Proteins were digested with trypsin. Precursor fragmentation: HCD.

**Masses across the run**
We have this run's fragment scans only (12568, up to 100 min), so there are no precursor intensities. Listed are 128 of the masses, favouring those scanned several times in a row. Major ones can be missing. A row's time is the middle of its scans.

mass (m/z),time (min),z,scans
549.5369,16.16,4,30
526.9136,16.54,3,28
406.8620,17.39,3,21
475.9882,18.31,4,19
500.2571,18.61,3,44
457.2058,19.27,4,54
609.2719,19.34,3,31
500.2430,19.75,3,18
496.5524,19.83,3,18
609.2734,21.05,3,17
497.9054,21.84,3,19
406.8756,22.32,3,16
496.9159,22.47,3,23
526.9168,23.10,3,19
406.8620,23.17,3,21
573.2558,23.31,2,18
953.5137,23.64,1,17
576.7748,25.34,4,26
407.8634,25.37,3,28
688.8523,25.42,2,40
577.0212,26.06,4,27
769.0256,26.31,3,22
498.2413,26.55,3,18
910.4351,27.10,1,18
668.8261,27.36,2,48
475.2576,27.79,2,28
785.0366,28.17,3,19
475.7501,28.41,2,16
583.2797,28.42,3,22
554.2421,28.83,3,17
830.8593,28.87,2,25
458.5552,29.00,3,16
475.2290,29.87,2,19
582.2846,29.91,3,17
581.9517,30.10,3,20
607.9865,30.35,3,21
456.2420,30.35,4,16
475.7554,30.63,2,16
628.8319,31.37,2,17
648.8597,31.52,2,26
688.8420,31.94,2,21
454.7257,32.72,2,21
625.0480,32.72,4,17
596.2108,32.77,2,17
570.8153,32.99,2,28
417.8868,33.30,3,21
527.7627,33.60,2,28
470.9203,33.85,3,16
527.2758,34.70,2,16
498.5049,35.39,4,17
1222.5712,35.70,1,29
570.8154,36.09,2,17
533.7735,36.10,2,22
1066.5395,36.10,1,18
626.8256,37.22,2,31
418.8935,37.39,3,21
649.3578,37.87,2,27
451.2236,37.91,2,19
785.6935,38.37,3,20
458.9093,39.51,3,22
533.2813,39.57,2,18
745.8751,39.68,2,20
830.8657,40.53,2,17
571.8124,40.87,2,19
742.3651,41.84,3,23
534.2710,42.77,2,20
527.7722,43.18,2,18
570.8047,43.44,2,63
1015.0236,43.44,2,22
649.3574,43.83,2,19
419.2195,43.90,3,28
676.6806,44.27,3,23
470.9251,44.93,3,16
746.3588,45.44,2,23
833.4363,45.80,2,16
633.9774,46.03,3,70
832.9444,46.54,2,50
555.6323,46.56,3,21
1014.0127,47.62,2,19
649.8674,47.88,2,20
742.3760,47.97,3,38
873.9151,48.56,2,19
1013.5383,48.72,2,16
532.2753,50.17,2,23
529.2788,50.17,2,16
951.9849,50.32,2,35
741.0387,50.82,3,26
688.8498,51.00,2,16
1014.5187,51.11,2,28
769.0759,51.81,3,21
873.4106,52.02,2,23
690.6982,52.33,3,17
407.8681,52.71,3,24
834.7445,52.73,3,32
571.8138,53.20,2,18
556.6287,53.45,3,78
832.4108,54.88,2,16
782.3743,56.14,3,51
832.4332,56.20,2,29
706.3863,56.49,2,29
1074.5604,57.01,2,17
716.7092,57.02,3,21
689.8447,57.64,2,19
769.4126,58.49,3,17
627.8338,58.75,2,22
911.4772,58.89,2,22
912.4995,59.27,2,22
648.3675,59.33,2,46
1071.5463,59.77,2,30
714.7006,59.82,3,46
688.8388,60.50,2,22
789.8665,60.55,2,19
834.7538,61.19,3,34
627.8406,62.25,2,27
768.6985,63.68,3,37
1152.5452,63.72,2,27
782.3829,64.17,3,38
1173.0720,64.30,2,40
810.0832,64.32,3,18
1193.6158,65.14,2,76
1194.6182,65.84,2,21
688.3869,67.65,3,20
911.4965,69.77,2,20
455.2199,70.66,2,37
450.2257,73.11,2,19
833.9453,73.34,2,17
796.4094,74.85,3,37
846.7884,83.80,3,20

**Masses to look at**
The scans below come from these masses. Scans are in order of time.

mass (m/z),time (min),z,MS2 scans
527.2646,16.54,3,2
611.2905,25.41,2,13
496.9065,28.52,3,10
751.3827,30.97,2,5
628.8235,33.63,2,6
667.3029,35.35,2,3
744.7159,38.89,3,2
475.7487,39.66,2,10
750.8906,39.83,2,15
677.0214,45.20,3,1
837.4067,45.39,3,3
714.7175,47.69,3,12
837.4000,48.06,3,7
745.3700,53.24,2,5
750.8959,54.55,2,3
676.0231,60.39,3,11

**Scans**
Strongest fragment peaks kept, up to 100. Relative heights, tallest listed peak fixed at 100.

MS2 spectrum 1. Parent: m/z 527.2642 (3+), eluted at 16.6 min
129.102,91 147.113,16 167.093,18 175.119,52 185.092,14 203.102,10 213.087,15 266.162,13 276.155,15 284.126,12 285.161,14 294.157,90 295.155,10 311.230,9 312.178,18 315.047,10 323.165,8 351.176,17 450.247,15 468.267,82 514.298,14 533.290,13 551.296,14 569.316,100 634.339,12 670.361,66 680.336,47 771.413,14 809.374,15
Peak annotations:
mz,ion
175.119,y1 +R
312.178,y2 +H
468.267,y4 +GV
569.316,y5 +T
285.161,y5++
670.361,y6 +T
771.413,y7 +T
294.157,b2 +(cam)-VH
351.176,b3 +G
450.247,b4 +V
551.296,b5 +T
680.336,b6 +E
809.374,b7 +E
295.155,y2-NH3
533.290,b5-H2O
129.102,a1
266.162,a2
185.092,int(TT-H2O)
203.102,int(TT)
Best candidate: (cam)-VHGVTEETTTGVHR
P(correct): 0.75
Not ruled out: none in contention

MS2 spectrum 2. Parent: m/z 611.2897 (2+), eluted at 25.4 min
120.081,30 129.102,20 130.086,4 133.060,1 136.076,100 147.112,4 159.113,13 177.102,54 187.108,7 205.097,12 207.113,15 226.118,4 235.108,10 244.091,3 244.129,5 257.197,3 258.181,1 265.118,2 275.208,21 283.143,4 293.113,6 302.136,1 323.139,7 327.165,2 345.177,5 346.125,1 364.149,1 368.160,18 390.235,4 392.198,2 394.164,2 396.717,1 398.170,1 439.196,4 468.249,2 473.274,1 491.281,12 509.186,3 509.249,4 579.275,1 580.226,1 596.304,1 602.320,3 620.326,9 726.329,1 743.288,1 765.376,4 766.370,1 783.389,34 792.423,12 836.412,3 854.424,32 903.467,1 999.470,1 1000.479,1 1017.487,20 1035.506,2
Peak annotations:
mz,ion
147.112,y1 +K
275.208,y2 +K
390.235,y3 +D
491.281,y4 +T
620.326,y5 +E
783.389,y6 +Y
392.198,y6++
854.424,y7 +A
1017.487,y8 +Y
509.249,y8++
205.097,b2 +GF
368.160,b3 +Y
439.196,b4 +A
129.102,y1-H2O
130.086,y1-NH3
257.197,y2-H2O
258.181,y2-NH3
473.274,y4-H2O
602.320,y5-H2O
765.376,y6-H2O
766.370,y6-NH3
836.412,y7-H2O
999.470,y8-H2O
177.102,a2
207.113,int(YA-CO)
235.108,int(YA)
244.129,int(DK)
265.118,int(YE-CO)
293.113,int(YE)
327.165,int(TDK-H2O)
345.177,int(TDK)
346.125,int(ETD)
364.149,int(AYE)
394.164,int(YET)
398.170,int(YAY)
509.186,int(YETD)
120.081,imm. F
136.076,imm. Y
1000.479,y8-H2O M+1
Best candidate: GFYAYETDKK
P(correct): 0.99
Not ruled out: none in contention

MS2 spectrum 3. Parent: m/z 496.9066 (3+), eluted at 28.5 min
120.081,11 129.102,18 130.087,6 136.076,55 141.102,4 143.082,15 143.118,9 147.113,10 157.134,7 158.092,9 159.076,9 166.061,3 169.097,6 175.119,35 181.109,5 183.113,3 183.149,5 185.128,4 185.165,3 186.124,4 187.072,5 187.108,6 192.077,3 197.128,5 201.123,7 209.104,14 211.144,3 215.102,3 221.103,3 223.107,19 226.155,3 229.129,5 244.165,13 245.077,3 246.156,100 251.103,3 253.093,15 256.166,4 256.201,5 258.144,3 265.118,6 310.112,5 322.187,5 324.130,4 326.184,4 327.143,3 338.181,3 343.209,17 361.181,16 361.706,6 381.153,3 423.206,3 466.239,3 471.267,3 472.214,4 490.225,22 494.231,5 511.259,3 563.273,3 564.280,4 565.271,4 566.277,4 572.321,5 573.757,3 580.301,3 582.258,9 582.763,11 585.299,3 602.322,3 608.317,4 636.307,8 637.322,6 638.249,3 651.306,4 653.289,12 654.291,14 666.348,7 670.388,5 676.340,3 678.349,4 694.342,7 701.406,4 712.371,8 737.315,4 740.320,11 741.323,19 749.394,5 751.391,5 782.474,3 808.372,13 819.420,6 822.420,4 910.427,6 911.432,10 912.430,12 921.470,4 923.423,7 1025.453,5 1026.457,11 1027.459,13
Peak annotations:
mz,ion
175.119,y1 +R
246.156,y2 +A
361.181,y3 +D
490.225,y4 +E
653.289,y5 +Y
740.320,y6 +S
910.427,y8 +GL
1025.453,y9 +D
143.082,b2 +AA
256.166,b3 +L
636.307,b7
749.394,b8 +L
158.092,y1-NH3
229.129,y2-NH3
472.214,y4-H2O
608.317,a7
258.144,int(GLS)
310.112,int(HDG)
322.187,int(LAH)
324.130,int(AHD)
381.153,int(AHDG)
136.076,imm. Y
Best candidate: AALAHDGLSYEDAR
P(correct): 0.99
Not ruled out: none in contention

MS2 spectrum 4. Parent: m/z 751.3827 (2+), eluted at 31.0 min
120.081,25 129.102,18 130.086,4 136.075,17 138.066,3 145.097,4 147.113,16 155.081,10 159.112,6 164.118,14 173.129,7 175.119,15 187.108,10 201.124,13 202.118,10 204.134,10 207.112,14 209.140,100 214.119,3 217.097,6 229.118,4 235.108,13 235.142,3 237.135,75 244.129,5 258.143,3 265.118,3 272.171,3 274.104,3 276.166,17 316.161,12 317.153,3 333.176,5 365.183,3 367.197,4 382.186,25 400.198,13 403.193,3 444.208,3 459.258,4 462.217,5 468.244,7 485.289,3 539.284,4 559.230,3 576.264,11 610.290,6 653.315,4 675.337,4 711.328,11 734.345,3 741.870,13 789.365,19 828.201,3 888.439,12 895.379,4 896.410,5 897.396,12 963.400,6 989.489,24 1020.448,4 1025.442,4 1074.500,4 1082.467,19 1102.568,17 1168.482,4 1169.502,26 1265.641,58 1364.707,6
Peak annotations:
mz,ion
147.113,y1 +K
333.176,y3 +GE
462.217,y4 +E
576.264,y5 +N
675.337,y6 +V
789.365,y7 +N
888.439,y8 +V
989.489,y9 +T
1102.568,y10 +I
1265.641,y11 +Y
1364.707,y12 +V
237.135,b2 +HV
400.198,b3 +Y
129.102,y1-H2O
130.086,y1-NH3
258.143,y2-H2O
444.208,y4-H2O
559.230,y5-NH3
382.186,b3-H2O
209.140,a2
173.129,int(TV-CO)
201.124,int(TV)
214.119,int(VN)
136.075,imm. Y
Best candidate: HVYITVNVNEGEK
P(correct): 0.99
Not ruled out: none in contention

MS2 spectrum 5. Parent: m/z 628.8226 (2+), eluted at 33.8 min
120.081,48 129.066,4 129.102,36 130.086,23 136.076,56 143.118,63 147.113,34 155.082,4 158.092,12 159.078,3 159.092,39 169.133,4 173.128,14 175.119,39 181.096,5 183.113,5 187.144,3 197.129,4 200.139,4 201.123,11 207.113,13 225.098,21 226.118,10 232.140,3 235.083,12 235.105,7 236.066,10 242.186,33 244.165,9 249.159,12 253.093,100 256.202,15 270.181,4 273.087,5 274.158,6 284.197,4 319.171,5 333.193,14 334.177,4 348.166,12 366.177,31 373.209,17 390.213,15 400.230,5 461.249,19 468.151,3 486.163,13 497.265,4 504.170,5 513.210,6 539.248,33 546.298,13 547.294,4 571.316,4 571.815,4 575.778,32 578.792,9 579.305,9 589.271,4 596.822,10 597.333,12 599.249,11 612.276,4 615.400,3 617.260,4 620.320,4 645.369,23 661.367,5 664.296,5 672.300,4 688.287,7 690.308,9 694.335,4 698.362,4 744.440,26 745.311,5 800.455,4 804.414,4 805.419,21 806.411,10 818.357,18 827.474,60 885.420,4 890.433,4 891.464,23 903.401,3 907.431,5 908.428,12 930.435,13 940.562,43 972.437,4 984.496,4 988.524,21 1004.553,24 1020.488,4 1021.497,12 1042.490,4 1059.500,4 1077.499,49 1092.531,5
Peak annotations:
mz,ion
175.119,y1 +R
232.140,y2 +G
319.171,y3 +S
546.298,y5 +NL
645.369,y6 +V
744.440,y7 +V
891.464,y8 +M(ox)
1004.553,y9 +L
571.316,y10++ +H
253.093,b2 +DH
366.177,b3 +L
513.210,b4 +M(ox)
612.276,b5 +V
158.092,y1-NH3
827.474,y8-CH4SO
940.562,y9-CH4SO
235.083,b2-H2O
348.166,b3-H2O
225.098,a2
596.822,parent-CH4SO++
620.320,parent-NH3++
571.815,y10++ M+1
Best candidate: DHLM(ox)VVNLSGR
P(correct): 0.99
Not ruled out: none in contention

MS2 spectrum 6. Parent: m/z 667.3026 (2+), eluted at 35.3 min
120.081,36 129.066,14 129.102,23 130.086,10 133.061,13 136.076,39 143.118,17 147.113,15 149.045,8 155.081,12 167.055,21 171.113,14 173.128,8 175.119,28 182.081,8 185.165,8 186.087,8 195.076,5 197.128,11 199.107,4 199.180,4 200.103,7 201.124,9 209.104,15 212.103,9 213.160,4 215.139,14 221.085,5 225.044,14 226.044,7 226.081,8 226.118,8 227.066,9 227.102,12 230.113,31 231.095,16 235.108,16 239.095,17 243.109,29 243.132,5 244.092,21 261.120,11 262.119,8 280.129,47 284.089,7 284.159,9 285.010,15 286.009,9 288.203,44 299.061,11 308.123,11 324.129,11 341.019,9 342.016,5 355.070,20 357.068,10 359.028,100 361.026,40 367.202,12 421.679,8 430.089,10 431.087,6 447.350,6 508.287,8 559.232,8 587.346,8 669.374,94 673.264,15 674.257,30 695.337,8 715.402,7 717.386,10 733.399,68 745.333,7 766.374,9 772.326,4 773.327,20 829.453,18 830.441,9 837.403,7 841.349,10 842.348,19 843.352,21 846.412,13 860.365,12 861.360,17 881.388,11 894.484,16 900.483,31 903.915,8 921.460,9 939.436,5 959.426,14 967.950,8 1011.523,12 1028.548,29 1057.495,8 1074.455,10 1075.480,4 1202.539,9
Peak annotations:
mz,ion
133.061,y1 +N
261.120,y2 +Q
209.104,b2 +HA
324.129,b3 +D
673.264,b6 +YAD
772.326,b7 +V
243.109,y2-H2O
244.092,y2-NH3
841.349,b8-H2O
136.076,imm. Y
Best candidate: HADYADVSLTQN
P(correct): 0.75
Not ruled out: none in contention

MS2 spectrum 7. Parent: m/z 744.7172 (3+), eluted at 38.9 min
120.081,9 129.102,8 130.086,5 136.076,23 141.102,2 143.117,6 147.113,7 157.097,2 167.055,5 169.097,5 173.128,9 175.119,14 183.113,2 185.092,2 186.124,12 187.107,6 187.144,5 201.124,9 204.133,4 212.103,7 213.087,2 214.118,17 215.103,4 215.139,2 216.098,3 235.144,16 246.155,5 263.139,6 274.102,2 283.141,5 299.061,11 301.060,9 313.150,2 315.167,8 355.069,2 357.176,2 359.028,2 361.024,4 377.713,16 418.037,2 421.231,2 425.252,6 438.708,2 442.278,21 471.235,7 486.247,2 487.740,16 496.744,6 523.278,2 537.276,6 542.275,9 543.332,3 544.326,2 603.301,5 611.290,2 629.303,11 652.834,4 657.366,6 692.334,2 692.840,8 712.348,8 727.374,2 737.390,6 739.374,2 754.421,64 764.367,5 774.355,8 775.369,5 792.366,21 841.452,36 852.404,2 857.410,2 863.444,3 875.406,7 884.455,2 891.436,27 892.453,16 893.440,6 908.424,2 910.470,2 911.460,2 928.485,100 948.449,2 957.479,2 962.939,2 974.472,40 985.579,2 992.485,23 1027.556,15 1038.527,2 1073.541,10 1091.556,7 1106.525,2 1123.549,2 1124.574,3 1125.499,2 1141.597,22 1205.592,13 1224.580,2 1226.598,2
Peak annotations:
mz,ion
175.119,y1 +R
442.278,y4 +PGL
543.332,y5 +T
657.366,y6 +N
754.421,y7 +P
377.713,y7++
841.452,y8 +S
421.231,y8++
928.485,y9 +S
1027.556,y10 +V
1141.597,y11 +N
263.139,b2 +VY
471.235,b4 +AH
542.275,b5 +A
629.303,b6 +S
792.366,b7 +Y
891.436,b8 +V
992.485,b9 +T
496.744,b9++
1091.556,b10 +V
1205.592,b11 +N
603.301,b11++
652.834,b12++ +V
425.252,y4-NH3
737.390,y7-NH3
910.470,y9-H2O
911.460,y9-NH3
1124.574,y11-NH3
611.290,b6-H2O
774.355,b7-H2O
974.472,b9-H2O
487.740,b9-H2O++
1073.541,b10-H2O
537.276,b10-H2O++
235.144,a2
764.367,a7
863.444,a8
157.097,int(SP-CO)
169.097,int(VS-H2O)
173.128,int(VT-CO)
183.113,int(VT-H2O)
185.092,int(SP)
186.124,int(VN-CO)
187.107,int(VS)
201.124,int(VT)
212.103,int(PN)
214.118,int(VN)
216.098,int(NT)
313.150,int(PNT)
315.167,int(TVN)
136.076,imm. Y
Best candidate: VYAHASYVTVNVSSPNTPGLR
P(correct): 0.99
Not ruled out: none in contention

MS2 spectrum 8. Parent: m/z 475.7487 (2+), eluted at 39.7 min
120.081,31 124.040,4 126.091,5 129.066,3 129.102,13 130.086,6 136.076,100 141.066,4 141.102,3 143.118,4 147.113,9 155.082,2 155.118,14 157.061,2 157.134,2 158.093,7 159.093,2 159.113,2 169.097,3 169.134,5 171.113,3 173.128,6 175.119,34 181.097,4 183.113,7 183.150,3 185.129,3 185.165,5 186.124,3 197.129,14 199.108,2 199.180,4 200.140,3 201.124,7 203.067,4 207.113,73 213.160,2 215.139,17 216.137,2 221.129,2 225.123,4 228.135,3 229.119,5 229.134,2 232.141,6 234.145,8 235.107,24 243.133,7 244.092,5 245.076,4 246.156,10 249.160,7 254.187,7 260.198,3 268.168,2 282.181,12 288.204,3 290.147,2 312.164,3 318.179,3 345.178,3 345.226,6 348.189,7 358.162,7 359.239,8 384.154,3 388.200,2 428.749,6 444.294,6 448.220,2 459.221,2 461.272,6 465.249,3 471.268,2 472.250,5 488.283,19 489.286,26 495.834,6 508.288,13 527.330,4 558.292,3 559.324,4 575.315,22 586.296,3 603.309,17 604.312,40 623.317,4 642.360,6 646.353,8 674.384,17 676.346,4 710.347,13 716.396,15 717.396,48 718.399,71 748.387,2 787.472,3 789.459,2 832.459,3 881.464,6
Peak annotations:
mz,ion
175.119,y1 +R
246.156,y2 +A
359.239,y3 +L
488.283,y4 +E
603.309,y5 +D
716.396,y6 +L
235.107,b2 +AY
348.189,b3 +L
158.093,y1-NH3
207.113,a2
358.162,int(LDE)
136.076,imm. Y
Best candidate: AYLDELAR
P(correct): 0.99
Not ruled out: none in contention

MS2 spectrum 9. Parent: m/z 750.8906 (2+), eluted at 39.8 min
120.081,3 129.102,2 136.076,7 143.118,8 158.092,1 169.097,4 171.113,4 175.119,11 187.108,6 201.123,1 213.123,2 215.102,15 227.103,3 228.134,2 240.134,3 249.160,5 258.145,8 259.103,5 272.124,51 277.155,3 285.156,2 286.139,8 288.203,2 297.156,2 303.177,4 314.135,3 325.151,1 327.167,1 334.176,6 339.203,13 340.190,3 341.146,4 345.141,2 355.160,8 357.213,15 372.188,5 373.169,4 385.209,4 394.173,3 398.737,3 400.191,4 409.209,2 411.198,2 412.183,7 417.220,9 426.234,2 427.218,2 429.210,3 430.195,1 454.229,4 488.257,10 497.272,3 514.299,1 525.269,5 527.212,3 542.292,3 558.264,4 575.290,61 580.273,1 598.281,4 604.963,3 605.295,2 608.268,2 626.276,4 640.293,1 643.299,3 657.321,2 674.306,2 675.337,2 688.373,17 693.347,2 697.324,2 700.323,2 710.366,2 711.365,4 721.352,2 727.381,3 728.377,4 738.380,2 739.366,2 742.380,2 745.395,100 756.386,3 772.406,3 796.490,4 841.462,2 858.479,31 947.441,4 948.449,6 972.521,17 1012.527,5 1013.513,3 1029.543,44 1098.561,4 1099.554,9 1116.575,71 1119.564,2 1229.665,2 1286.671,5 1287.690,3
Peak annotations:
mz,ion
175.119,y1 +R
303.177,y2 +Q
417.220,y3 +N
488.257,y4 +A
575.290,y5 +S
688.373,y6 +I
745.395,y7 +G
858.479,y8 +L
972.521,y9 +N
1029.543,y10 +G
1116.575,y11 +S
1229.665,y12 +L
1286.671,y13 +G
215.102,b2 +VD
272.124,b3 +G
385.209,b4 +L
643.299,b7 +SGN
756.386,b8 +L
158.092,y1-NH3
400.191,y3-NH3
558.264,y5-NH3
727.381,y7-H2O
1098.561,y11-H2O
1099.554,y11-NH3
454.229,b5-H2O
626.276,b7-NH3
738.380,b8-H2O
739.366,b8-NH3
187.108,a2
357.213,a4
742.380,parent-NH3++
143.118,int(GL-CO)
171.113,int(GL)
201.123,int(LS)
228.134,int(NL)
240.134,int(GLS-H2O)
258.145,int(GLS)
259.103,int(SGN)
285.156,int(GNL)
286.139,int(DGL)
372.188,int(LSGN)
373.169,int(DGLS)
Best candidate: VDGLSGNLGISANQR
P(correct): 0.99
Not ruled out: none in contention

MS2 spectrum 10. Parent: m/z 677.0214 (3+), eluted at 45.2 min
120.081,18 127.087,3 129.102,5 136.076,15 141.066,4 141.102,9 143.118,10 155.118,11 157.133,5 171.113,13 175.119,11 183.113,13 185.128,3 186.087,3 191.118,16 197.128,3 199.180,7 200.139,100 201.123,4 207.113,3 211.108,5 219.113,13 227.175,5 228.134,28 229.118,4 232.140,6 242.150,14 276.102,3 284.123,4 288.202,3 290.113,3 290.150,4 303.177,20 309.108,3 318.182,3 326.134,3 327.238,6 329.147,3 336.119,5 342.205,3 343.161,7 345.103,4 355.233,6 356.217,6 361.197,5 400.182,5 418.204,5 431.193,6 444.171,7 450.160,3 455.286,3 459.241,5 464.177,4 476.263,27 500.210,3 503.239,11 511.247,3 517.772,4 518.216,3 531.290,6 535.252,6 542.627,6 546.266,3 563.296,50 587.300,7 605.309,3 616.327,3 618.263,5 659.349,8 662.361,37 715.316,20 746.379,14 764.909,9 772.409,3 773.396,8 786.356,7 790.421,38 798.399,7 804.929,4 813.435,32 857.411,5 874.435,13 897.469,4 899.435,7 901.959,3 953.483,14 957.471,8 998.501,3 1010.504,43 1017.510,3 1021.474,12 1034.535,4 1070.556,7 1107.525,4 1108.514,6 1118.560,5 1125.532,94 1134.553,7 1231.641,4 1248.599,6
Peak annotations:
mz,ion
175.119,y1 +R
361.197,y2 +W
1017.510,y8
1118.560,y9 +T
1231.641,y10 +L
616.327,y10++
764.909,y13++ +PSI
813.435,y14++ +P
219.113,b2 +AF
290.150,b3 +A
804.929,y14-NH3++
897.469,y16-NH3++
191.118,a2
120.081,imm. F
Best candidate: AFANPPSILTSTNKPEWR
P(correct): 0.90
Not ruled out: none in contention

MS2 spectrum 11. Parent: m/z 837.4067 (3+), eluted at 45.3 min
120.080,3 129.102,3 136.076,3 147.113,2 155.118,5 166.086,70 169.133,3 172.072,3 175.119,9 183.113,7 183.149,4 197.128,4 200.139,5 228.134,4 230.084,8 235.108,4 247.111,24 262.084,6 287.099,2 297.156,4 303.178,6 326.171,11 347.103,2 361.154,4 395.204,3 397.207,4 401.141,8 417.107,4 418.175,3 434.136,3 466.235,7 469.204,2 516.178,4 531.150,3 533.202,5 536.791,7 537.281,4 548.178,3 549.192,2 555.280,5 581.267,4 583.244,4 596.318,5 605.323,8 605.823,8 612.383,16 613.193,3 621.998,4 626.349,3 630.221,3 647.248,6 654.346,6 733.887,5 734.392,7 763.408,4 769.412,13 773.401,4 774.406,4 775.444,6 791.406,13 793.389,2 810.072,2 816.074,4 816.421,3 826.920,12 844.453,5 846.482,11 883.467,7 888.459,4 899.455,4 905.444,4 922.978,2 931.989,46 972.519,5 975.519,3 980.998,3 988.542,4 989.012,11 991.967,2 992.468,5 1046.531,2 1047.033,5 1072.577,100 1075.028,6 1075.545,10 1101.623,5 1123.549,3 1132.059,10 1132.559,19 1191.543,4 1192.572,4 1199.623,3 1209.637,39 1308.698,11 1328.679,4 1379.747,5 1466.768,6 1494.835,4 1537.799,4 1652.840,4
Peak annotations:
mz,ion
175.119,y1 +R
303.178,y2 +Q
612.383,y5 +PLV
775.444,y6 +Y
846.482,y7 +A
975.519,y8 +E
1072.577,y9 +P
536.791,y9++
1209.637,y10 +H
605.323,y10++
1308.698,y11 +V
1379.747,y12 +A
1466.768,y13 +S
733.887,y13++
1537.799,y14 +A
769.412,y14++
1652.840,y15 +D
826.920,y15++
883.467,y16++ +L
931.989,y17++ +P
989.012,y18++ +N
1046.531,y19++ +D
1075.028,y20++ +G
1132.059,y21++ +N
247.111,b2 +VM(ox)
361.154,b3 +N
418.175,b4 +G
533.202,b5 +D
647.248,b6 +N
596.318,y10-H2O++
922.978,y17-H2O++
1123.549,y21-NH3++
183.113,b2-CH4SO
297.156,b3-CH4SO
469.204,b5-CH4SO
516.178,b5-NH3
583.244,b6-CH4SO
630.221,b6-NH3
172.072,int(NG)
200.139,int(VQ-CO)
228.134,int(VQ)
235.108,int(AY)
262.084,int(M(ox)N)
287.099,int(NGD)
326.171,int(PLD)
395.204,int(SAVH)
397.207,int(PLDA)
401.141,int(NGDN)
434.136,int(M(ox)NGD)
555.280,int(PLDASA)
136.076,imm. Y
605.823,y10++ M+1
734.392,y13++ M+1
1047.033,y19++ M+1
1132.559,y21++ M+1
Best candidate: VM(ox)NGDNPLDASAVHPEAYPLVQR picked at isotope +1
P(correct): 0.90
Not ruled out: none in contention

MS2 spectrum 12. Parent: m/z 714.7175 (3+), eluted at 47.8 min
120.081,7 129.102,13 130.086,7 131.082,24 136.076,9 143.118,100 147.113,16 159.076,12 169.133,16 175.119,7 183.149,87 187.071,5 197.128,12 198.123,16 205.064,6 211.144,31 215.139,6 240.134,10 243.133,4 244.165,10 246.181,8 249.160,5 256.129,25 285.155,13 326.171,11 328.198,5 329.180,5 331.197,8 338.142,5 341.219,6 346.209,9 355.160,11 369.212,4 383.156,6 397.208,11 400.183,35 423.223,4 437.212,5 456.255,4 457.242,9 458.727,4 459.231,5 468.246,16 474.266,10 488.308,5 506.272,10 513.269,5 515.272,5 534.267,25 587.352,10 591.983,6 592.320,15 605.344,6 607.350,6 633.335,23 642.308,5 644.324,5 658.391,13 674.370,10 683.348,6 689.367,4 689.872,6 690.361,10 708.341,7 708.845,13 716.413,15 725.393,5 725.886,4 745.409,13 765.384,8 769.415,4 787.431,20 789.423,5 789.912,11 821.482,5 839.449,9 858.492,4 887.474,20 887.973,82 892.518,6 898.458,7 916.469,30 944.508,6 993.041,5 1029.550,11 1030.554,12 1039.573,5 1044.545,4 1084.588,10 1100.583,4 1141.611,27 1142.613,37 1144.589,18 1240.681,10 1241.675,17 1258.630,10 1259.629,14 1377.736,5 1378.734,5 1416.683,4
Peak annotations:
mz,ion
147.113,y1 +K
246.181,y2 +V
488.308,y4 +EL
674.370,y6 +GE
745.409,y7 +A
858.492,y8 +L
1084.588,y10 +PE
1141.611,y11 +G
1240.681,y12 +V
1377.736,y13 +H
689.367,y13++
887.474,y17++
159.076,b2 +SA
256.129,b3 +P
369.212,b4 +L
129.102,y1-H2O
130.086,y1-NH3
329.180,y6-NH3++
725.886,b15-H2O++
131.082,a2
341.219,a4
689.872,y13++ M+1
1142.613,y11 M+1
1378.734,y13 M+1
Best candidate: SAPLPVEAHVGPELAGEELVK
P(correct): 0.99
Not ruled out: none in contention

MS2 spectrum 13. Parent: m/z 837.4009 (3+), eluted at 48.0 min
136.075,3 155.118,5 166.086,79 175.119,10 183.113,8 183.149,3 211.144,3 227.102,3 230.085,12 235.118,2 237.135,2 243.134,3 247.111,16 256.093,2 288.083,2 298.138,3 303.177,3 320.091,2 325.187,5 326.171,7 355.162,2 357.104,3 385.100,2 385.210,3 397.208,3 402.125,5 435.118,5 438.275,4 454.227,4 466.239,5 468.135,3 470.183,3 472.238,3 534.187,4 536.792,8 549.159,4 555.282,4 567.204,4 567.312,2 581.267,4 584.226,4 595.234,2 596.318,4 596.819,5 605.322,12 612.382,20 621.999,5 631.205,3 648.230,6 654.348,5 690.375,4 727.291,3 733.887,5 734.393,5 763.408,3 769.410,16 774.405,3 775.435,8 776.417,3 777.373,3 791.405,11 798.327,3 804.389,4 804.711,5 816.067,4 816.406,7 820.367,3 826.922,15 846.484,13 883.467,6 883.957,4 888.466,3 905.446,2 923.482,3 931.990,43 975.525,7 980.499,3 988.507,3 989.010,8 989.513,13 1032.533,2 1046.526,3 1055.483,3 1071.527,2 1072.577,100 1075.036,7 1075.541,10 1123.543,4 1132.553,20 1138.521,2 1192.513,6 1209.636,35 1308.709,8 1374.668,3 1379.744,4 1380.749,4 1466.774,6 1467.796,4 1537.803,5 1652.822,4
Peak annotations:
mz,ion
175.119,y1 +R
303.177,y2 +Q
612.382,y5 +PLV
846.484,y7 +AY
975.525,y8 +E
1072.577,y9 +P
536.792,y9++
1209.636,y10 +H
605.322,y10++
1308.709,y11 +V
1379.744,y12 +A
690.375,y12++
1466.774,y13 +S
733.887,y13++
1537.803,y14 +A
769.410,y14++
826.922,y15++ +D
883.467,y16++ +L
931.990,y17++ +P
989.513,y18++ +D
1132.553,y21++ +NGD
247.111,b2 +VM(ox)
648.230,b6
596.318,y10-H2O++
923.482,y17-NH3++
980.499,y18-H2O++
1123.543,y21-H2O++
183.113,b2-CH4SO
631.205,b6-NH3
816.067,parent-CH4SO+++
183.149,int(PL-CO)
211.144,int(PL)
227.102,int(PE)
235.118,int(HP)
237.135,int(VH)
288.083,int(GDD)
298.138,int(PEA)
326.171,int(DPL)
397.208,int(PLDA)
402.125,int(NGDD)
136.075,imm. Y
596.819,y10-H2O++ M+1
734.393,y13++ M+1
816.406,parent-CH4SO+++ M+1
1380.749,y12 M+1
Best candidate: VM(ox)NGDDPLDASAVHPEAYPLVQR
P(correct): 0.99
Not ruled out: none in contention

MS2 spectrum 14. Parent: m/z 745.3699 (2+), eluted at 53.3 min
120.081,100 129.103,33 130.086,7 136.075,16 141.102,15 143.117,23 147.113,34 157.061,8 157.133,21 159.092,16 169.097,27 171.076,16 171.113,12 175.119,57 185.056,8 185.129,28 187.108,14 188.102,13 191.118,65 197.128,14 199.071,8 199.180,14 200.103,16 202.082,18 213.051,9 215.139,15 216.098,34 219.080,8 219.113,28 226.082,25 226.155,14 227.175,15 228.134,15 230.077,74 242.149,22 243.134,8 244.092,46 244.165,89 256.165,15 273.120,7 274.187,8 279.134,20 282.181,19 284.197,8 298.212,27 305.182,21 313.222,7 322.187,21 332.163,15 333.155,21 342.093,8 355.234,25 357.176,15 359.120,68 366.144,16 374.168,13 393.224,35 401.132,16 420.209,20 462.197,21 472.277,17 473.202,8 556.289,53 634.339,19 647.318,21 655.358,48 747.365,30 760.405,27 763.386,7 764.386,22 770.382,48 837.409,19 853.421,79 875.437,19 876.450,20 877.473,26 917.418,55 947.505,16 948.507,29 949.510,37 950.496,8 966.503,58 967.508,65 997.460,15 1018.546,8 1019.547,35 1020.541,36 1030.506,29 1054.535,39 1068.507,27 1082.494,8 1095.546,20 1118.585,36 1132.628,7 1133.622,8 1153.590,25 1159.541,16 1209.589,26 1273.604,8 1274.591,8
Peak annotations:
mz,ion
147.113,y1 +K
305.182,y3 +TG
420.209,y4 +D
634.339,y6 +TL
763.386,y7 +E
947.505,y9 +AL
1018.546,y10 +A
230.077,b2 +ND
359.120,b3 +E
129.103,y1-H2O
130.086,y1-NH3
187.108,y2-NH3
213.051,b2-NH3
342.093,b3-NH3
202.082,a2
Best candidate: NDELAALETLDTGK
P(correct): 0.90
Not ruled out: none in contention
Probably mixed in: AFNEIM(ox)DVYAFR (2+), giving y1 175.119, b2 219.113, y2 322.187, b3 333.155, y3 393.224, b4 462.197, y4 556.289, y5 655.358, y6 770.382, y7 917.418, y8 1030.506, y9 1159.541

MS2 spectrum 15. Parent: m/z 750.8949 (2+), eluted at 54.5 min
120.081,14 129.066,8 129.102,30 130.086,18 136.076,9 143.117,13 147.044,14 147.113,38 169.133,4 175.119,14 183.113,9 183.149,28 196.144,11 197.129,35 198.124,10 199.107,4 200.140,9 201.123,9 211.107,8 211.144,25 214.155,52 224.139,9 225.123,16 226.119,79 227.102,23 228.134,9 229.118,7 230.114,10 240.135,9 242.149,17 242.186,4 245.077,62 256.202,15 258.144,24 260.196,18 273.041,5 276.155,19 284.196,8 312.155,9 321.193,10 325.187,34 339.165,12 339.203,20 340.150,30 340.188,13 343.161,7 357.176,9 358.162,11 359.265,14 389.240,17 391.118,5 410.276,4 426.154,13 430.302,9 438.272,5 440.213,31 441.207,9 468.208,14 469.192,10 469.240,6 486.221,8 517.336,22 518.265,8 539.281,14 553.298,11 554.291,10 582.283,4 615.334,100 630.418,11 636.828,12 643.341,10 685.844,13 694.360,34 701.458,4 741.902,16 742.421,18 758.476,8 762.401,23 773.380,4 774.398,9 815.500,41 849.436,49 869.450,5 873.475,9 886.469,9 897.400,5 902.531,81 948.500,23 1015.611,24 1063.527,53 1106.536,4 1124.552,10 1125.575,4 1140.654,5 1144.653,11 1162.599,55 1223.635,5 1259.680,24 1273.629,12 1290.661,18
Peak annotations:
mz,ion
147.113,y1 +K
276.155,y2 +E
389.240,y3 +I
615.334,y5 +PE
762.401,y6 +F
849.436,y7 +S
948.500,y8 +V
1063.527,y9 +D
1162.599,y10 +V
1290.661,y11 +Q
694.360,y12++ +P
211.144,b2 +LP
339.203,b3 +Q
438.272,b4 +V
553.298,b5 +D
886.469,b8 +VSF
129.102,y1-H2O
130.086,y1-NH3
258.144,y2-H2O
1273.629,y11-NH3
636.828,y11-H2O++
685.844,y12-NH3++
321.193,b3-H2O
183.149,a2
410.276,a4
741.902,parent-H2O++
325.187,int(PQV)
340.188,int(PEI)
343.161,int(QVD)
440.213,int(PQVD)
539.281,int(PQVDV)
120.081,imm. F
Best candidate: LPQVDVSFPEIEK
P(correct): 0.90
Not ruled out: none in contention

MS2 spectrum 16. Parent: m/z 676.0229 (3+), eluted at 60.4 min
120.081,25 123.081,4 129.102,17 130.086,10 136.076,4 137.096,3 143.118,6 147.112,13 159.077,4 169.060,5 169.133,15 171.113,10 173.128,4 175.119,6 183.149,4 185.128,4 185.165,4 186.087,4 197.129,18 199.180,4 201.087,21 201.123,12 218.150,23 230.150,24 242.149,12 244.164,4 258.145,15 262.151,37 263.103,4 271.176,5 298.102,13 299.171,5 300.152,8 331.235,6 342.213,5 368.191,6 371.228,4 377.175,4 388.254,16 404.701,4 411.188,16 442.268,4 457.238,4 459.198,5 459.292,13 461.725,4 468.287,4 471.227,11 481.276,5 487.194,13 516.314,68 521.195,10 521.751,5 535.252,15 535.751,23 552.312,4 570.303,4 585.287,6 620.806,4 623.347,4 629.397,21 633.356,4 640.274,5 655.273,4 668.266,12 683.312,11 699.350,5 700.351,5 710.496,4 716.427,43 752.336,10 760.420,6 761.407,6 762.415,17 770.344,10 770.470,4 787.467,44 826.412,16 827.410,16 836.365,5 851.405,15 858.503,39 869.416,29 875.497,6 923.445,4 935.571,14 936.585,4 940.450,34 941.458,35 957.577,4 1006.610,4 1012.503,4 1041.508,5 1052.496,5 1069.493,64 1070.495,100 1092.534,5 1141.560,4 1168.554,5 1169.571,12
Peak annotations:
mz,ion
147.112,y1 +K
218.150,y2 +A
331.235,y3 +L
388.254,y4 +G
459.292,y5 +A
230.150,y5++
516.314,y6 +G
629.397,y7 +I
716.427,y8 +S
787.467,y9 +A
858.503,y10 +A
957.577,y11 +V
487.194,b4
683.312,b6 +PV
770.344,b7 +S
869.416,b8 +V
940.450,b9 +A
1069.493,b10 +E
535.252,b10++
1168.554,b11 +V
129.102,y1-H2O
130.086,y1-NH3
201.123,y2-NH3
371.228,y4-NH3
442.268,y5-NH3
752.336,b7-H2O
851.405,b8-H2O
461.725,b9-H2O++
459.198,a4
143.118,int(VA-CO)
159.077,int(AS)
169.133,int(PV-CO)
171.113,int(VA)
185.128,int(LA)
186.087,int(GAG)
197.129,int(PV)
201.087,int(AE)
242.149,int(VAA)
258.145,int(SVA)
263.103,int(FD)
299.171,int(IGAG)
120.081,imm. F
941.458,b9 M+1
Best candidate: SFDHPVSVAEVAASIGAGLAK
P(correct): 0.99
Not ruled out: none in contention

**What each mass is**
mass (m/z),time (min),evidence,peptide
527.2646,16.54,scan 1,(cam)-VHGVTEETTTGVHR (uncertain)
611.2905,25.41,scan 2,GFYAYETDKK
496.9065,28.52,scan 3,AALAHDGLSYEDAR
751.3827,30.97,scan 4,HVYITVNVNEGEK
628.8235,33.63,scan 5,DHLM(ox)VVNLSGR
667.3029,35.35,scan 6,HADYADVSLTQN (uncertain)
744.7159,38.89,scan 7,VYAHASYVTVNVSSPNTPGLR
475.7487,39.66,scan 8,AYLDELAR
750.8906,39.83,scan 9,VDGLSGNLGISANQR
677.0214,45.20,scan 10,AFANPPSILTSTNKPEWR
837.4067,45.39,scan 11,VM(ox)NGDNPLDASAVHPEAYPLVQR picked at isotope +1
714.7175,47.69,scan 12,SAPLPVEAHVGPELAGEELVK
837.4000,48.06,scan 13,VM(ox)NGDDPLDASAVHPEAYPLVQR
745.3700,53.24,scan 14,NDELAALETLDTGK
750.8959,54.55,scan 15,LPQVDVSFPEIEK
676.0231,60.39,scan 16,SFDHPVSVAEVAASIGAGLAK